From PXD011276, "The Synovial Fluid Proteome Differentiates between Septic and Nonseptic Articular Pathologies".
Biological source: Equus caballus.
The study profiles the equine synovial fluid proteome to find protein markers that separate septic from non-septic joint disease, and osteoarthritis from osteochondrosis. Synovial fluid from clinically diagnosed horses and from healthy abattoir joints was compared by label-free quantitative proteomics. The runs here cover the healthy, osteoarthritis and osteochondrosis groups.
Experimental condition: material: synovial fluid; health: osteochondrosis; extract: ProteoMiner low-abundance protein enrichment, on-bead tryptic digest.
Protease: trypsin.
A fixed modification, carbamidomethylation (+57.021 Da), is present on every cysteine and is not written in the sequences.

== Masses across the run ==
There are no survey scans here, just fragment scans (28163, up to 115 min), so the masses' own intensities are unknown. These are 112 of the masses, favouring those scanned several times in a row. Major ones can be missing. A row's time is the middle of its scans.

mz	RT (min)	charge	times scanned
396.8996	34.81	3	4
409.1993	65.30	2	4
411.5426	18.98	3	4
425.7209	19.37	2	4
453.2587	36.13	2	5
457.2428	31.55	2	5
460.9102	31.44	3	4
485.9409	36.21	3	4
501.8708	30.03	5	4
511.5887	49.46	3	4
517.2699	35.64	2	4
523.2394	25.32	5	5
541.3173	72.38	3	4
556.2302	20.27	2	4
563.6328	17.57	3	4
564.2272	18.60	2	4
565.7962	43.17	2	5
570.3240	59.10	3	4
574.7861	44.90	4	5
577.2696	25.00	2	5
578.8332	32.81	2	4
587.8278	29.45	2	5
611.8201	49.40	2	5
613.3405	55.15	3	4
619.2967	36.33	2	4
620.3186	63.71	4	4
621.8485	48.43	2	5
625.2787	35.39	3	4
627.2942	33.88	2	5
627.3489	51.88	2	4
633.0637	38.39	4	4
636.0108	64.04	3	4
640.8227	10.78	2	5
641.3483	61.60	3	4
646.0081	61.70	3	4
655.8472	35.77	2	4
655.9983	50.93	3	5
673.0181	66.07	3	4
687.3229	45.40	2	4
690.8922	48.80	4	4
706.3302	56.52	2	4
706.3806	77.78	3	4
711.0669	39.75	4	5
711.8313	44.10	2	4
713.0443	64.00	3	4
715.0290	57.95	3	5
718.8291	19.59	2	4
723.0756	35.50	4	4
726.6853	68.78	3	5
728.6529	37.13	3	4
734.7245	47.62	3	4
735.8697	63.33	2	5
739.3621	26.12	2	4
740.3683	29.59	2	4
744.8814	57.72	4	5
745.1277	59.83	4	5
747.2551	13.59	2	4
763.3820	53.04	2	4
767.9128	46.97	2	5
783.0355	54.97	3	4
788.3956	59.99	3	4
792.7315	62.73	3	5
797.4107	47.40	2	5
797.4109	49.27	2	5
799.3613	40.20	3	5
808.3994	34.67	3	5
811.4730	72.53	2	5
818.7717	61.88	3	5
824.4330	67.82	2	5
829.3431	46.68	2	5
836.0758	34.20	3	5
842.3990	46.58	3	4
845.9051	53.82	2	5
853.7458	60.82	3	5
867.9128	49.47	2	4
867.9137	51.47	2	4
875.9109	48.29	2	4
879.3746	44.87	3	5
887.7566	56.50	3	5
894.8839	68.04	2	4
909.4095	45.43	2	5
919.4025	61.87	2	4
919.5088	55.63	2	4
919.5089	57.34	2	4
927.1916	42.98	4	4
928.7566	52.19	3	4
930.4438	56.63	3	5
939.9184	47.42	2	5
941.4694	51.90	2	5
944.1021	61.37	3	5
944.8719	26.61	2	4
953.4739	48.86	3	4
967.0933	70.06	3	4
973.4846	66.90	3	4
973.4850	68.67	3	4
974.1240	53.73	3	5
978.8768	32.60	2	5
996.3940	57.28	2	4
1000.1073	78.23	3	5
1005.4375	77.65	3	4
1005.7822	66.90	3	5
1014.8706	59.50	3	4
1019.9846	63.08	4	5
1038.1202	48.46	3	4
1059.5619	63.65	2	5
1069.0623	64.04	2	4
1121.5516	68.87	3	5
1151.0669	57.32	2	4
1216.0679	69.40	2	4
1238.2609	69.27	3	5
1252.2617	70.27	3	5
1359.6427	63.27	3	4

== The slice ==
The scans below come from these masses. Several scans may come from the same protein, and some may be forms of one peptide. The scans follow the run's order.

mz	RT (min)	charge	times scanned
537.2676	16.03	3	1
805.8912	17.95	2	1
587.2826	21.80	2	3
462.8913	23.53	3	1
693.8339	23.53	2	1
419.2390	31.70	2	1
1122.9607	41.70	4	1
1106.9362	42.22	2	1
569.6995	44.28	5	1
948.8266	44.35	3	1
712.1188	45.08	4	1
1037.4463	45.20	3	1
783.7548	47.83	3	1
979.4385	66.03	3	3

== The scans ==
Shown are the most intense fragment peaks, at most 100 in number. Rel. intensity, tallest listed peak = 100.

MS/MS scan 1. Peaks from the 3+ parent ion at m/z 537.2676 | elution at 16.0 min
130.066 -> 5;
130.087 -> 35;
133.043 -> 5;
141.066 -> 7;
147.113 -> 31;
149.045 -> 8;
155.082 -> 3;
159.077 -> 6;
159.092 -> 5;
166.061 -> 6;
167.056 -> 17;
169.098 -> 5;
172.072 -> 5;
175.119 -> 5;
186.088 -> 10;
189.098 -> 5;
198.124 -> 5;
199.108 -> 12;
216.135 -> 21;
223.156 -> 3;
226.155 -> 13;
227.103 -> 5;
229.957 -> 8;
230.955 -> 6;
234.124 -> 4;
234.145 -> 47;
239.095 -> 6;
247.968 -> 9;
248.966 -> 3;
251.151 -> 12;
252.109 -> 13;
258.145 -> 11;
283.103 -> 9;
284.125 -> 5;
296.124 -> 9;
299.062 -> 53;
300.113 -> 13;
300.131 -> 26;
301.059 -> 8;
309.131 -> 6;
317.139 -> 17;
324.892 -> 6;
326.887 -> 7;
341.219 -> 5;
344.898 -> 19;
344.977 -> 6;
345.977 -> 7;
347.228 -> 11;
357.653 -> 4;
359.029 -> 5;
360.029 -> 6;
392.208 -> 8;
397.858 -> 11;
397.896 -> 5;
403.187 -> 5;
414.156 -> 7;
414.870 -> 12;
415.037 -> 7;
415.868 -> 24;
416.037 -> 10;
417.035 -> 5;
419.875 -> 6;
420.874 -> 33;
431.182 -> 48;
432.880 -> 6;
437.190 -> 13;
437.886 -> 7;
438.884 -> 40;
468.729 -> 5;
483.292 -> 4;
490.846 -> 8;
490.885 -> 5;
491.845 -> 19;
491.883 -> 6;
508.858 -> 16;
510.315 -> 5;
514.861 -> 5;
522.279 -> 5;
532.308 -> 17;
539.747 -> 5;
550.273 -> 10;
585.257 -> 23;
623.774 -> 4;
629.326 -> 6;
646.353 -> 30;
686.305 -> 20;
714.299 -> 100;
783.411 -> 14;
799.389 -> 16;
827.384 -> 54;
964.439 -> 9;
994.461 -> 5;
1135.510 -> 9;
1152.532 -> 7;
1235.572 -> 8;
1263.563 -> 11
Explained peaks:
  147.113 y1
  234.145 y2
  347.228 y3
  532.308 y5
  646.353 y6
  783.411 y7
  392.208 y7 2+
  317.139 b2
  431.182 b3
  585.257 b5
  714.299 b6
  357.653 b6 2+
  827.384 b7
  964.439 b8
  539.747 b9 2+
  1135.510 b10
  1263.563 b11
  130.087 y1-NH3
  216.135 y2-H2O
  258.145 y5-NH3 2+
  629.326 y6-NH3
  300.113 b2-NH3
  414.156 b3-NH3
  284.125 b5-H2O 2+
  623.774 b11-NH3 2+
  133.043 a1
  403.187 a3
  686.305 a6
  799.389 a7
  1235.572 a11
  155.082 internal PG
  172.072 internal NG
  186.088 internal GQ
  223.156 internal LH-CO
  251.151 internal LH
  252.109 internal HN
  300.131 internal NGQ
  309.131 internal HNG
  437.190 internal HNGQ
Interpretation: CRNPGELHNGQISK (prob. 0.99)

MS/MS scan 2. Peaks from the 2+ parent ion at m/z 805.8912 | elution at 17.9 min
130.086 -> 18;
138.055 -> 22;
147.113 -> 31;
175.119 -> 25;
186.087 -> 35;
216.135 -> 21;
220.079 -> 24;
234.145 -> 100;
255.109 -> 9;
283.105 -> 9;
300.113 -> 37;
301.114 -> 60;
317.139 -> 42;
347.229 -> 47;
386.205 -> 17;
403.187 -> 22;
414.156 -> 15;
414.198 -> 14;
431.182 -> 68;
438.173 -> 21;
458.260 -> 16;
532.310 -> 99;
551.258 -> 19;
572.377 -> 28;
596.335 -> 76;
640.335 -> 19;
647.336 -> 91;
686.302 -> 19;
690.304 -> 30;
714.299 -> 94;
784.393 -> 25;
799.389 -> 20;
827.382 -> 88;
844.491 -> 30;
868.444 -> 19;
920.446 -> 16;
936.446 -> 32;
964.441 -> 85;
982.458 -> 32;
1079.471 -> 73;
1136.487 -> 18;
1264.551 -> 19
Relative to scan 1, the neutral mass is about 0.99 Da heavier. The peaks in common include that scan's b3, b6, b7, b8, y1, y2, y3 and y5. Moved by the same mass: scan 1's b10 to 1136.487, b11 to 1264.551, y6 to 647.336, y7 to 784.393.
Explained peaks:
  147.113 y1
  234.145 y2
  347.229 y3
  532.310 y5
  647.336 y6
  784.393 y7
  317.139 b2
  431.182 b3
  714.299 b6
  827.382 b7
  414.198 b7 2+
  964.441 b8
  1079.471 b9
  1136.487 b10
  1264.551 b11
  130.086 y1-NH3
  216.135 y2-H2O
  458.260 y4-NH3
  300.113 b2-NH3
  414.156 b3-NH3
  403.187 a3
  686.302 a6
  799.389 a7
  936.446 a8
  186.087 internal GQ
  301.114 internal N(deam)GQ
  386.205 internal GQIS
  438.173 internal HN(deam)GQ
Interpretation: CRNPGELHN(deam)GQISK (prob. 0.99)

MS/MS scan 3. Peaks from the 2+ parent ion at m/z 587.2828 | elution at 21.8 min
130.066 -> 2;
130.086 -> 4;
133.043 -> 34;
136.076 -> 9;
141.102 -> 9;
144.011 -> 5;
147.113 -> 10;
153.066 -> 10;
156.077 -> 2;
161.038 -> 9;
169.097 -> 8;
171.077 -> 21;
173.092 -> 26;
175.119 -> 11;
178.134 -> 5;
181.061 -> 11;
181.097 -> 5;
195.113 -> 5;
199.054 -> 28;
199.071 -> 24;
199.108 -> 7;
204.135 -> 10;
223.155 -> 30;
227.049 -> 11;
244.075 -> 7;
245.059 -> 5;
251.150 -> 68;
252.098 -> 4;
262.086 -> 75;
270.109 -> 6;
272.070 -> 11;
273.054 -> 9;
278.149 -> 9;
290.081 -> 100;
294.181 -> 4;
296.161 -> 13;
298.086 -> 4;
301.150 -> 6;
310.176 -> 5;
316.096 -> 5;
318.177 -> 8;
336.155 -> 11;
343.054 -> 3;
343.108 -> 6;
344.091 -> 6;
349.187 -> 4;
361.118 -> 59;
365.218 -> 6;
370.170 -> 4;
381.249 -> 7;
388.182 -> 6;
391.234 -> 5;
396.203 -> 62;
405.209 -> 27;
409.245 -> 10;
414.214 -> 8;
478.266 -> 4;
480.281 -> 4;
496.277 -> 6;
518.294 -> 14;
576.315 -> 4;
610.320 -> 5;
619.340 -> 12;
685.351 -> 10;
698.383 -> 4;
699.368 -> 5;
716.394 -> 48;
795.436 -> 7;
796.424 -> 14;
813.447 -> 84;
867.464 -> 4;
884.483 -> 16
Explained peaks:
  147.113 y1
  204.135 y2
  318.177 y3
  405.209 y4
  518.294 y5
  619.340 y6
  310.176 y6 2+
  716.394 y7
  813.447 y8
  884.483 y9
  290.081 b2
  361.118 b3
  130.086 y1-NH3
  301.150 y3-NH3
  388.182 y4-NH3
  698.383 y7-H2O
  699.368 y7-NH3
  795.436 y8-H2O
  796.424 y8-NH3
  867.464 y9-NH3
  272.070 b2-H2O
  343.108 b3-H2O
  133.043 a1
  262.086 a2
  141.102 internal AP-CO
  169.097 internal AP
  181.097 internal PT-H2O
  195.113 internal PP
  199.108 internal PT
  278.149 internal PPT-H2O
  296.161 internal PPT
  409.245 internal PPTI
  496.277 internal PPTIS
  610.320 internal PPTISN
Interpretation: CEAPPTISNGK (prob. 0.99)

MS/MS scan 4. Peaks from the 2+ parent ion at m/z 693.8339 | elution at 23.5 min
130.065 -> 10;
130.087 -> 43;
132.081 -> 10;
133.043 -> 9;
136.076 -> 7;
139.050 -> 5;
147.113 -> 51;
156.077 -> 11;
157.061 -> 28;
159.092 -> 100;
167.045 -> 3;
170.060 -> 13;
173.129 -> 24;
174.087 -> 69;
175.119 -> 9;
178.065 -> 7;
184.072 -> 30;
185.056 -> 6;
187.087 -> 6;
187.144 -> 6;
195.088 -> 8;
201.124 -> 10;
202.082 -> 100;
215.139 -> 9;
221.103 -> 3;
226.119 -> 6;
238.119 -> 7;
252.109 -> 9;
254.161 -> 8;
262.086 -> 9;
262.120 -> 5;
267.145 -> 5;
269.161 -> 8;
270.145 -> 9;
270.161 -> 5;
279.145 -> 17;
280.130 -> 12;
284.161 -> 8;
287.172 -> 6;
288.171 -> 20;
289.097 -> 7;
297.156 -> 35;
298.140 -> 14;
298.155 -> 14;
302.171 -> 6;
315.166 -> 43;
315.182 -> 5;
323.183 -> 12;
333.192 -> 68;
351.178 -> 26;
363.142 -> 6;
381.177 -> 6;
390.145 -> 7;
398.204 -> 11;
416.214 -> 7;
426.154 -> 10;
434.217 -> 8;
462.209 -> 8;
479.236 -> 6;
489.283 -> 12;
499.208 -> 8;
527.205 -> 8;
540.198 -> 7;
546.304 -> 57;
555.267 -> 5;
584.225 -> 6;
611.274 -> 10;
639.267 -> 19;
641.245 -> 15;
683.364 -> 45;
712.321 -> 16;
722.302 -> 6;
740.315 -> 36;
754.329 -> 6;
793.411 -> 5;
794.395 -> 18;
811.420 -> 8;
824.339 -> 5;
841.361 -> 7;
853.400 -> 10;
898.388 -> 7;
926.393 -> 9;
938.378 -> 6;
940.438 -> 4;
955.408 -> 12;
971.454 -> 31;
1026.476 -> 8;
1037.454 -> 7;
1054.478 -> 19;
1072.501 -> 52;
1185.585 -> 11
Explained peaks:
  147.113 y1
  333.192 y2
  489.283 y4
  546.304 y5
  683.364 y6
  811.420 y7
  971.454 y8
  1072.501 y9
  1185.585 y10
  202.082 b2
  315.166 b3
  416.214 b4
  841.361 b7
  898.388 b8
  955.408 b9
  1054.478 b10
  130.087 y1-NH3
  315.182 y2-H2O
  794.395 y7-NH3
  184.072 b2-H2O
  185.056 b2-NH3
  297.156 b3-H2O
  298.140 b3-NH3
  398.204 b4-H2O
  824.339 b7-NH3
  938.378 b9-NH3
  1037.454 b10-NH3
  174.087 a2
  287.172 a3
  1026.476 a10
  173.129 internal SL-CO
  187.144 internal LT-CO
  195.088 internal HG
  201.124 internal SL
  215.139 internal LT
  252.109 internal HGG
  262.086 internal TC
  284.161 internal SLT-H2O
  289.097 internal CQ
  302.171 internal SLT
  351.178 internal HGGV
  390.145 internal TCQ
  426.154 internal CQH
  527.205 internal TCQH
  133.043 C(cam) immonium
  159.092 W immonium
Interpretation: NSLTCQHGGVWK (prob. 0.99)

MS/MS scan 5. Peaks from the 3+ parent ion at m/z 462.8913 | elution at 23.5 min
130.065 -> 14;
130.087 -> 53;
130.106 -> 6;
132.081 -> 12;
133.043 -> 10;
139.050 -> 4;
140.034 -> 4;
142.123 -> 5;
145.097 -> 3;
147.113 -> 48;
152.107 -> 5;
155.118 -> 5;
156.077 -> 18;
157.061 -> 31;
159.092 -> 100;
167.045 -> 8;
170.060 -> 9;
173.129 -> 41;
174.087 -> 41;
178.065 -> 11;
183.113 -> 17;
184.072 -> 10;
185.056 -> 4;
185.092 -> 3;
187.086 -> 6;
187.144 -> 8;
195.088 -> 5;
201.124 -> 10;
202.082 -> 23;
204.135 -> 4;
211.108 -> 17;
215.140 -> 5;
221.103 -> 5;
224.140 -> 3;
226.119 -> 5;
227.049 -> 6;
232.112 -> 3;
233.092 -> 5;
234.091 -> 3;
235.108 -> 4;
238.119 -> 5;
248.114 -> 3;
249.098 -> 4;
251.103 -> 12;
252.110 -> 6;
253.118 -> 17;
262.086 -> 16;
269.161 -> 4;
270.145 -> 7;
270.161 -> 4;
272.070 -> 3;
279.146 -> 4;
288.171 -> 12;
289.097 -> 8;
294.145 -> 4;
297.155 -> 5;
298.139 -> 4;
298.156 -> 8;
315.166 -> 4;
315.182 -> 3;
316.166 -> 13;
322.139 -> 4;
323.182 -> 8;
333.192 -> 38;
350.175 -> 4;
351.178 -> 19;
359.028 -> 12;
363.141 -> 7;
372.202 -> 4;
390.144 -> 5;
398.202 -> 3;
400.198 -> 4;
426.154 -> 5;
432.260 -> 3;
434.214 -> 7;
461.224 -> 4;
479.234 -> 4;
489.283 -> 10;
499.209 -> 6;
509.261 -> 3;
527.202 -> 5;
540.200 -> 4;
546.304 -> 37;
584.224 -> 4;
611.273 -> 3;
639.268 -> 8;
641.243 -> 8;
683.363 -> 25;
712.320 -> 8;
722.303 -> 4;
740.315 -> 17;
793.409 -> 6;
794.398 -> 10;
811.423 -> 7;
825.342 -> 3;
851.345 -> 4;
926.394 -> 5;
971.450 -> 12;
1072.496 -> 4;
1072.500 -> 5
Same neutral mass as scan 4, in a different charge state and at about the same time. Shared peaks include scan 4's y1, y2, y4, y5, y6, y7, y8 and y9.
Explained peaks:
  147.113 y1
  333.192 y2
  432.260 y3
  489.283 y4
  546.304 y5
  683.363 y6
  811.423 y7
  971.450 y8
  1072.500 y9
  202.082 b2
  315.166 b3
  130.087 y1-NH3
  315.182 y2-H2O
  316.166 y2-NH3
  794.398 y7-NH3
  184.072 b2-H2O
  185.056 b2-NH3
  297.155 b3-H2O
  298.139 b3-NH3
  398.202 b4-H2O
  174.087 a2
  173.129 internal SL-CO
  183.113 internal SL-H2O
  187.144 internal LT-CO
  195.088 internal HG
  201.124 internal SL
  215.140 internal LT
  234.091 internal TC-CO
  252.110 internal HGG
  262.086 internal TC
  289.097 internal CQ
  351.178 internal HGGV
  390.144 internal TCQ
  400.198 internal GGVW
  426.154 internal CQH
  527.202 internal TCQH
  133.043 C(cam) immonium
  159.092 W immonium
Interpretation: NSLTCQHGGVWK (prob. 0.99)

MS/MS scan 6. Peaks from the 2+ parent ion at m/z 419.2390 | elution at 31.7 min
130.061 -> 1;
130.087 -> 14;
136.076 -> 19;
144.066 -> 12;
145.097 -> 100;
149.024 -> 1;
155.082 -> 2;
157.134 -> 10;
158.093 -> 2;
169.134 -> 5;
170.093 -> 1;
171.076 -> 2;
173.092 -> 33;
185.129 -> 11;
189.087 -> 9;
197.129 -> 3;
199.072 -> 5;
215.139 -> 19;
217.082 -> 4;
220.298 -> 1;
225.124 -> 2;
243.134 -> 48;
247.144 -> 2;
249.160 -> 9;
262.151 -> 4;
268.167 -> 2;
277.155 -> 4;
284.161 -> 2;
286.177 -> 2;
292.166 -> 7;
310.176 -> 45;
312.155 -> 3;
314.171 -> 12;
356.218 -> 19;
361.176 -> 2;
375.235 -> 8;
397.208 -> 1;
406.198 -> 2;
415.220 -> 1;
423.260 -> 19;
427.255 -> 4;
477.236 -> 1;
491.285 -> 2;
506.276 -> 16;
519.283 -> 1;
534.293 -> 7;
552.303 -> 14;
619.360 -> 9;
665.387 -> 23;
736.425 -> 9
Explained peaks:
  310.176 y2
  423.260 y3
  552.303 y4
  665.387 y5
  736.425 y6
  173.092 b2
  286.177 b3
  415.220 b4
  130.087 y1-NH3
  292.166 y2-H2O
  534.293 y4-H2O
  155.082 b2-H2O
  268.167 b3-H2O
  397.208 b4-H2O
  145.097 a2
  157.134 internal AL-CO
  185.129 internal AL
  215.139 internal LE-CO
  225.124 internal LE-H2O
  243.134 internal LE
  249.160 internal LY-CO
  277.155 internal LY
  314.171 internal ALE
  356.218 internal LEL
  406.198 internal ELY
  427.255 internal ALEL
  519.283 internal LELY
  136.076 Y immonium
Interpretation: TALELYK (prob. 0.99)

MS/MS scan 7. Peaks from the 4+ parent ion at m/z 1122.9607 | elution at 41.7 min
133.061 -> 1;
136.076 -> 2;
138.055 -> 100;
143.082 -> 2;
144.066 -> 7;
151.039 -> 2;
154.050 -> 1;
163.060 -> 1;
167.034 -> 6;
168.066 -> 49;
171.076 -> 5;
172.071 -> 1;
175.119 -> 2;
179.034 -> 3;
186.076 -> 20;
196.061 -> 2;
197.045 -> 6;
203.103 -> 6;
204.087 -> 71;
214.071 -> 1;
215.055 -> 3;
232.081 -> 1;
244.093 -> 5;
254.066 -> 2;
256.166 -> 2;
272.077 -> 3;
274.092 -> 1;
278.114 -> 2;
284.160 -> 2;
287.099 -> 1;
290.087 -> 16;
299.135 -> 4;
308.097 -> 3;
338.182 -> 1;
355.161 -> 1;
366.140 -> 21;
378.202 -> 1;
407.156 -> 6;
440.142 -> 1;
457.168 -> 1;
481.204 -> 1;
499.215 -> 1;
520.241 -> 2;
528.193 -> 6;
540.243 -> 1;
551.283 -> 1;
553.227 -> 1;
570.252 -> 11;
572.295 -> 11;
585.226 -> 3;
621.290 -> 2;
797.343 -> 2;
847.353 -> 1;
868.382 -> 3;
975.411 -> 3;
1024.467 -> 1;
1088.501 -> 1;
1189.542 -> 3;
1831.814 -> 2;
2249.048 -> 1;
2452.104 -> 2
Explained peaks:
  175.119 y1
  338.182 y2
  572.295 y4
  847.353 y6
  975.411 y7
  1088.501 y8
  1189.542 y9
  244.093 b2
  407.156 b3
  520.241 b4
  621.290 b5
  138.055 ox HexNAc fragment
  144.066 ox HexNAc fragment
  168.066 ox HexNAc-2H2O
  186.076 ox HexNAc-H2O
  204.087 ox HexNAc
  366.140 ox HexHexNAc
  528.193 ox Hex2HexNAc
  2249.048 Y0
  2452.104 Y1
  378.202 internal YIT
  136.076 Y immonium
Interpretation: DQYITPENVTIQCDPHYR carrying about 2239 Da of N-glycan of unsettled composition, taking the precursor as the M+1 isotope peak (prob. 0.90)

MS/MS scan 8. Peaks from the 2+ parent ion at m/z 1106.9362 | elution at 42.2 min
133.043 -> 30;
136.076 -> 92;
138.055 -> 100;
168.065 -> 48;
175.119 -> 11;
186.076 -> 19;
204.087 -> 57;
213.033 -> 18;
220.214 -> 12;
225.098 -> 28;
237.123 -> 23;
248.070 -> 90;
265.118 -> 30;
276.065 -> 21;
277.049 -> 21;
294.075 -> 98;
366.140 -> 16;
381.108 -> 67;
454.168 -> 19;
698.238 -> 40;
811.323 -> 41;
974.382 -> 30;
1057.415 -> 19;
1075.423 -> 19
Explained peaks:
  294.075 y2
  381.108 y3
  225.098 b2
  454.168 b5
  698.238 b7
  811.323 b8
  974.382 b9
  1075.423 b10
  276.065 y2-H2O
  1057.415 b10-H2O
  237.123 internal YT-CO
  248.070 internal SC
  265.118 internal YT
  133.043 C(cam) immonium
  136.076 Y immonium
Interpretation: HSGGDEDIYTYGSSVTYSCD (prob. 0.90)

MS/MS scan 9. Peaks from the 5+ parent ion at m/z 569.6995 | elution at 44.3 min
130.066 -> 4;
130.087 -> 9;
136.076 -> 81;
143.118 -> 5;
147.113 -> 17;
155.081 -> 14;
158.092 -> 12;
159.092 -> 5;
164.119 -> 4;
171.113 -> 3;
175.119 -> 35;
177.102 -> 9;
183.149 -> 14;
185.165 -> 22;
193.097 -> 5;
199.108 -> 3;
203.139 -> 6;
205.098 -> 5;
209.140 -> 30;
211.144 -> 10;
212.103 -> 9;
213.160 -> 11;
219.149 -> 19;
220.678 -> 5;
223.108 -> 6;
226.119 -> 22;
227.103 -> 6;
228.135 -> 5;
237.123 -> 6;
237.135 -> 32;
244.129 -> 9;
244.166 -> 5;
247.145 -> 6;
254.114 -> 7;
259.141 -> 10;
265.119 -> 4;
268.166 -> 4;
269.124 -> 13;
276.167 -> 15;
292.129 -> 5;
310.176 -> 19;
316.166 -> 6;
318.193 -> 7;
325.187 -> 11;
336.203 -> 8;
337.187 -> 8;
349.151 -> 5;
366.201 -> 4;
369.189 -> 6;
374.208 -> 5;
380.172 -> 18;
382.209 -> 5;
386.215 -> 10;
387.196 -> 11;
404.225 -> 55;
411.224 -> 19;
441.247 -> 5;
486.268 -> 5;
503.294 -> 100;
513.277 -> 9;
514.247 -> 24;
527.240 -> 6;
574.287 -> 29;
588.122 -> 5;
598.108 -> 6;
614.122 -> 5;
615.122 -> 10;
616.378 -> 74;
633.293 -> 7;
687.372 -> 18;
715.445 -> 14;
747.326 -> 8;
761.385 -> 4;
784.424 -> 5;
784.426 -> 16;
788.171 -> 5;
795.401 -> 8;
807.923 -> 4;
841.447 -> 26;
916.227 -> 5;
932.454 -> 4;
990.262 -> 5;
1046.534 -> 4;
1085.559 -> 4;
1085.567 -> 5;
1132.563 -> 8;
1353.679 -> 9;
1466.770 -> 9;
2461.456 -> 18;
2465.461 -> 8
Explained peaks:
  147.113 y1
  310.176 y2
  411.224 y3
  574.287 y4
  687.372 y5
  784.424 y6
  841.447 y7
  1132.563 y10
  237.135 b2
  336.203 b3
  633.293 b5
  761.385 b6
  1085.567 b9
  1353.679 b12
  1466.770 b13
  130.087 y1-NH3
  318.193 b3-H2O
  209.140 a2
  226.119 internal VSG-H2O
  244.129 internal VSG
  268.166 internal GPL
  269.124 internal PNG
  292.129 internal SGF
  325.187 internal PQV
  349.151 internal SGFG
  374.208 internal PLY
  382.209 internal PNGI
  136.076 Y immonium
Interpretation: HVVCHKPQVPNGIFVSGFGPLYTYK (prob. 0.99)

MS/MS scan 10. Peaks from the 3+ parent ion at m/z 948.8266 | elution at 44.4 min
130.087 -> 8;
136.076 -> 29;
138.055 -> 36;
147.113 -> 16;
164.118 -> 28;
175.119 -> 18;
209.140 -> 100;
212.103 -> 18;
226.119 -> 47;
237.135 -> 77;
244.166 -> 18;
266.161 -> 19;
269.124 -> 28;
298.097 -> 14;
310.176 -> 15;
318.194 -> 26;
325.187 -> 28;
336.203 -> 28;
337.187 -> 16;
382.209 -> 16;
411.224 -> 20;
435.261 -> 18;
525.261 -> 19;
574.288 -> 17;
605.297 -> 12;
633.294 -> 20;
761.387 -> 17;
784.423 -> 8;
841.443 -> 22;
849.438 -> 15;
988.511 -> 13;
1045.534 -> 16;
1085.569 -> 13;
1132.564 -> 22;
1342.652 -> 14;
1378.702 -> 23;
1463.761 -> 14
Same neutral mass as scan 9, in a different charge state and at about the same time. Recurring here: that scan's b9, y1, y2, y3, y4, y6, y7 and y10.
Explained peaks:
  147.113 y1
  310.176 y2
  411.224 y3
  574.288 y4
  784.423 y6
  841.443 y7
  988.511 y8
  1045.534 y9
  1132.564 y10
  1378.702 y12
  237.135 b2
  336.203 b3
  633.294 b5
  761.387 b6
  1085.569 b9
  130.087 y1-NH3
  318.194 b3-H2O
  209.140 a2
  605.297 a5
  212.103 internal PN
  226.119 internal PQ
  266.161 internal HK
  269.124 internal PNG
  298.097 internal CH
  325.187 internal PQV
  382.209 internal PNGI
  525.261 internal VCHK
  136.076 Y immonium
Interpretation: HVVCHKPQVPNGIFVSGFGPLYTYK (prob. 0.99)

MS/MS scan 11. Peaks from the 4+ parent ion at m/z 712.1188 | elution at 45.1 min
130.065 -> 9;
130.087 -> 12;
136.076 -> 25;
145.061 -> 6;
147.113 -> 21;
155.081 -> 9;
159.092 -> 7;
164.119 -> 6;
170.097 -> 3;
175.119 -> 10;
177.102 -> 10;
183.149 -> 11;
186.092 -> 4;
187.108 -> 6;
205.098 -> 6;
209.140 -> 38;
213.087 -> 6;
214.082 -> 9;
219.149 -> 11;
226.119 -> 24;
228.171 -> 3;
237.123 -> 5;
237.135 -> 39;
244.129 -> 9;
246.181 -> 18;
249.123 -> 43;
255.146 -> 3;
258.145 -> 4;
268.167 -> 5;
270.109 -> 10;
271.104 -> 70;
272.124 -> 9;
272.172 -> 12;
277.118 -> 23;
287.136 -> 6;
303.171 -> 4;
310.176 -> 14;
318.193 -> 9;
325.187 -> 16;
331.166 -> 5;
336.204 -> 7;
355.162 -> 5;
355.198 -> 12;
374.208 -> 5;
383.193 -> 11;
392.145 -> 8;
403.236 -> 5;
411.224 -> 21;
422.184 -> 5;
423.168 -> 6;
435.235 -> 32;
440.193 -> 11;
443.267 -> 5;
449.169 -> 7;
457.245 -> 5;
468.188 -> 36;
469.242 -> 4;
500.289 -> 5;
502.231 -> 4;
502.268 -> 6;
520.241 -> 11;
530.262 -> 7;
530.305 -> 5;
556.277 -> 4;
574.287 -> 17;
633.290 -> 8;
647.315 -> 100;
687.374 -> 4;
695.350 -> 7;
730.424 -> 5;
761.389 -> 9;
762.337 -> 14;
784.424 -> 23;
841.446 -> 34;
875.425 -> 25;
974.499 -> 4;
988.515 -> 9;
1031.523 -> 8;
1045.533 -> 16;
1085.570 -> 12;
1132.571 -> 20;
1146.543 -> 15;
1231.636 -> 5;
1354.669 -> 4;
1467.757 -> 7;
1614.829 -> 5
Against scan 9, this peptide measures about 0.98 Da heavier. Recurring here: that scan's y1, y2, y3, y4, y5, y6, y7 and y10. Moved by the same mass: that scan's b12 to 1354.669, b13 to 1467.757.
Explained peaks:
  147.113 y1
  310.176 y2
  411.224 y3
  574.287 y4
  687.374 y5
  784.424 y6
  841.446 y7
  988.515 y8
  1045.533 y9
  1132.571 y10
  1231.636 y11
  237.135 b2
  336.204 b3
  633.290 b5
  761.389 b6
  1085.570 b9
  1354.669 b12
  1467.757 b13
  1614.829 b14
  1031.523 b19 2+
  130.087 y1-NH3
  556.277 y4-H2O
  318.193 b3-H2O
  209.140 a2
  226.119 internal VSG-H2O
  244.129 internal VSG
  268.167 internal GPL
  270.109 internal PN(deam)G
  325.187 internal PQV
  374.208 internal PLY
  383.193 internal PN(deam)GI
  530.262 internal PN(deam)GIF
  136.076 Y immonium
Interpretation: HVVCHKPQVPN(deam)GIFVSGFGPLYTYK (prob. 0.95)

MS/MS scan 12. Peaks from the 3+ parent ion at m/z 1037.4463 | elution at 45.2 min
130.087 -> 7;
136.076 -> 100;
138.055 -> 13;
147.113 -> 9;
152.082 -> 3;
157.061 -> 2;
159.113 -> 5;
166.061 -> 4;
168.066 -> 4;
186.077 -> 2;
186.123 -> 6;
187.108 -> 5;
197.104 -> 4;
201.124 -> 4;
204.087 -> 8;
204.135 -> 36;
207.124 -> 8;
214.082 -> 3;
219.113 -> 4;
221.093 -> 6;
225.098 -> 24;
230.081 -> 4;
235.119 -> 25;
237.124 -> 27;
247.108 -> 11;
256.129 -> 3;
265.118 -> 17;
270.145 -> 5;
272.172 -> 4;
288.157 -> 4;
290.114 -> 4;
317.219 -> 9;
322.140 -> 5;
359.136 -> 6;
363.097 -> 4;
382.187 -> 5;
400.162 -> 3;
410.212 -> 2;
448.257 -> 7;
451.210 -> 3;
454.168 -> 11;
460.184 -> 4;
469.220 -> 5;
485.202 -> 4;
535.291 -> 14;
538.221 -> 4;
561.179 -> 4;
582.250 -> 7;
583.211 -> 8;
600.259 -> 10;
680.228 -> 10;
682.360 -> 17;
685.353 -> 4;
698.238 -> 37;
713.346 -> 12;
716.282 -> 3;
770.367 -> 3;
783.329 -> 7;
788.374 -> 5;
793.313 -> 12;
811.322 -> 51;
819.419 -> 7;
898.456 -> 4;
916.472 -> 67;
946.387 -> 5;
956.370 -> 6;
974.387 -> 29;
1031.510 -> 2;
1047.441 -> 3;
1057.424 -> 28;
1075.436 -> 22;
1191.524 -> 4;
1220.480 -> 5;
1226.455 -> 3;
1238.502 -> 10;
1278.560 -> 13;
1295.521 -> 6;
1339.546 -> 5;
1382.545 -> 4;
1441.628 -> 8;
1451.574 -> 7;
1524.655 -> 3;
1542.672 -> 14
Relative to scan 8, this peptide measures about 897.46 Da heavier. Shared peaks include scan 8's b2, b5, b7, b8, b9 and b10. Shifted by that mass: that scan's y2 to 1191.524 (y10 here), y3 to 1278.560 (y11 here).
Explained peaks:
  147.113 y1
  204.135 y2
  317.219 y3
  159.113 y3 2+
  448.257 y4
  535.291 y5
  682.360 y6
  819.419 y7
  410.212 y7 2+
  916.472 y8
  1191.524 y10
  1278.560 y11
  1441.628 y12
  1542.672 y13
  225.098 b2
  454.168 b5
  583.211 b6
  698.238 b7
  811.322 b8
  974.387 b9
  1075.436 b10
  538.221 b10 2+
  1238.502 b11
  1295.521 b12
  1382.545 b13
  130.087 y1-NH3
  186.123 y2-H2O
  187.108 y2-NH3
  898.456 y8-H2O
  1524.655 y13-H2O
  680.228 b7-H2O
  793.313 b8-H2O
  956.370 b9-H2O
  1057.424 b10-H2O
  1220.480 b11-H2O
  1451.574 b14-H2O
  197.104 a2
  783.329 a8
  946.387 a9
  1047.441 a10
  201.124 internal VT
  207.124 internal PH-CO
  221.093 internal YG
  235.119 internal PH
  237.124 internal YT-CO
  247.108 internal YT-H2O
  265.118 internal YT
  270.145 internal SVT-H2O
  288.157 internal SVT
  322.140 internal TYG
  363.097 internal SCD
  382.187 internal PHF
  469.220 internal PHFS
  485.202 internal YTYG
  600.259 internal PHFSM
  713.346 internal PHFSMI
  136.076 Y immonium
Interpretation: HSGGDEDIYTYGSSVTYSCDPHFSMIGK (prob. 0.99)

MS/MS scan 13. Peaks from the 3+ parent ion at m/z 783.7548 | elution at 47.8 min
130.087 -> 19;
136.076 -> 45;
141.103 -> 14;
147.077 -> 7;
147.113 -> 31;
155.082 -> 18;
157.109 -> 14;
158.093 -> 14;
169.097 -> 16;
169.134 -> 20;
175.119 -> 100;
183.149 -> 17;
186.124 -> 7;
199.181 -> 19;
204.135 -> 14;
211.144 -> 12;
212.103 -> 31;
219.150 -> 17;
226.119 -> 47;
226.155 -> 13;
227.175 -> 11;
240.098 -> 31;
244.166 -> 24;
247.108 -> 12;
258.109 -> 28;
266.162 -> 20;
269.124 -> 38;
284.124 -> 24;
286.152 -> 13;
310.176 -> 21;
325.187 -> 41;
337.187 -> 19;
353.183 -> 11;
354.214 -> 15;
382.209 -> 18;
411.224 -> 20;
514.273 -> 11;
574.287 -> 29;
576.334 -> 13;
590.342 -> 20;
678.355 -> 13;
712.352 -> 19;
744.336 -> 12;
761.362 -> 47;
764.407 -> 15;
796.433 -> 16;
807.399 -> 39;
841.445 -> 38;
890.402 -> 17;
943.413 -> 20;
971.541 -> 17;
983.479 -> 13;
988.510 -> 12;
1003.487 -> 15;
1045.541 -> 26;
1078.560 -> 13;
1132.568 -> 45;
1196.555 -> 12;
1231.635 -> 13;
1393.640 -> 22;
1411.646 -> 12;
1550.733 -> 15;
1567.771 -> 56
Against scan 10, this peptide measures about 495.22 Da lighter. Shared peaks include that scan's y1, y2, y3, y4, y7, y8, y9 and y10. Shifted by that mass: that scan's b9 to 590.342 (b5 here).
Explained peaks:
  147.113 y1
  310.176 y2
  411.224 y3
  574.287 y4
  841.445 y7
  988.510 y8
  1045.541 y9
  1132.568 y10
  1231.635 y11
  266.162 b2
  590.342 b5
  971.541 b9
  130.087 y1-NH3
  147.077 y2-NH3 2+
  269.124 internal PNG
  325.187 internal PQV
  354.214 internal KPQ
  382.209 internal PNGI
  136.076 Y immonium
Interpretation: HKPQVPNGIFVSGFGPLYTYK (prob. 0.99)

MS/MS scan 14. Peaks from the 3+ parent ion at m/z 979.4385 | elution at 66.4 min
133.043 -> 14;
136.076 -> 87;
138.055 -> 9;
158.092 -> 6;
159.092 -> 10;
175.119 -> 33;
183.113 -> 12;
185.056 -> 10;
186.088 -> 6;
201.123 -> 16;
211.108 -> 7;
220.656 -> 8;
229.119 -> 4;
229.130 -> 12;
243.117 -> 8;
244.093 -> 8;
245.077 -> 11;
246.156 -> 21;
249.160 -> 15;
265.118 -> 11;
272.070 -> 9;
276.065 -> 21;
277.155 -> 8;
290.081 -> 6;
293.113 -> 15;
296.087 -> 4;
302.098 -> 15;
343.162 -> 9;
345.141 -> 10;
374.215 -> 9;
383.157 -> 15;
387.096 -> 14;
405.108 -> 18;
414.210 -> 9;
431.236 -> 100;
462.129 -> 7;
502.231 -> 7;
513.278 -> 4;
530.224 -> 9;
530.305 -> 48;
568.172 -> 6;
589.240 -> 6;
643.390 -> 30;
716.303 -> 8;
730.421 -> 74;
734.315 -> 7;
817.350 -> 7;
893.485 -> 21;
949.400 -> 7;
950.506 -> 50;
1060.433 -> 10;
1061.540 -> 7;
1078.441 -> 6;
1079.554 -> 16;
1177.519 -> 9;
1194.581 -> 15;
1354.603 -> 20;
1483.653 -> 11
Explained peaks:
  175.119 y1
  246.156 y2
  374.215 y3
  431.236 y4
  530.305 y5
  643.390 y6
  730.421 y7
  893.485 y8
  950.506 y9
  1079.554 y10
  1194.581 y11
  1354.603 y12
  1483.653 y13
  229.119 b2
  734.315 b6
  949.400 b8
  1078.441 b9
  1177.519 b10
  158.092 y1-NH3
  229.130 y2-NH3
  414.210 y4-NH3
  513.278 y5-NH3
  1061.540 y10-H2O
  211.108 b2-H2O
  383.157 b4-H2O
  530.224 b5-H2O
  716.303 b6-H2O
  817.350 b7-H2O
  1060.433 b9-H2O
  201.123 a2
  186.088 internal GQ
  244.093 internal NE
  245.077 internal DE
  249.160 internal LY-CO
  265.118 internal YE-CO
  272.070 internal EC-H2O
  276.065 internal CD
  277.155 internal LY
  290.081 internal EC
  293.113 internal YE
  302.098 internal DEG
  343.162 internal NEV
  345.141 internal TNE
  387.096 internal ECD-H2O
  405.108 internal ECD
  462.129 internal CDEG
  568.172 internal YECD
  133.043 C(cam) immonium
  136.076 Y immonium
  159.092 W immonium
Interpretation: EVN(deam)GFWTNEVLYECDEGYSLVGQAR (prob. 0.95)

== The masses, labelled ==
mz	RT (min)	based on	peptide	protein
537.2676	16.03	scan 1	CRNPGELHNGQISK	C4BPA
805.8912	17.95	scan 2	CRNPGELHN(deam)GQISK	C4BPA
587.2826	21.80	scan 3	CEAPPTISNGK	C4BPA
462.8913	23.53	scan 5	NSLTCQHGGVWK	C4BPA
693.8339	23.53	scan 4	NSLTCQHGGVWK	C4BPA
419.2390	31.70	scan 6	TALELYK	C4BPA
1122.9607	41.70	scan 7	DQYITPENVTIQCDPHYR plus an N-glycan near 2239 Da; its composition is open, taking the precursor as the M+1 isotope peak	C4BPA
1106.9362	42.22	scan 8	HSGGDEDIYTYGSSVTYSCD	C4BPA
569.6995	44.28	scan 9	HVVCHKPQVPNGIFVSGFGPLYTYK	C4BPA
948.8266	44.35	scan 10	HVVCHKPQVPNGIFVSGFGPLYTYK	C4BPA
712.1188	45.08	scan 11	HVVCHKPQVPN(deam)GIFVSGFGPLYTYK	C4BPA
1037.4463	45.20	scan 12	HSGGDEDIYTYGSSVTYSCDPHFSMIGK	C4BPA
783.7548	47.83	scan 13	HKPQVPNGIFVSGFGPLYTYK	C4BPA
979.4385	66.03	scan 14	EVN(deam)GFWTNEVLYECDEGYSLVGQAR	C4BPA

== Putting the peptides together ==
- Scans 1, 2, 3, 4, 5, 6, 7, 8, 9, 10, 11, 12, 13 and 14: 10 peptides of Complement component 4 binding protein alpha (C4BPA, A0A3Q2HVB6). These scans cover residues 210-221, 231-244, 292-330, 354-378, 558-582, 616-633 and 684-690 of its 714 residues.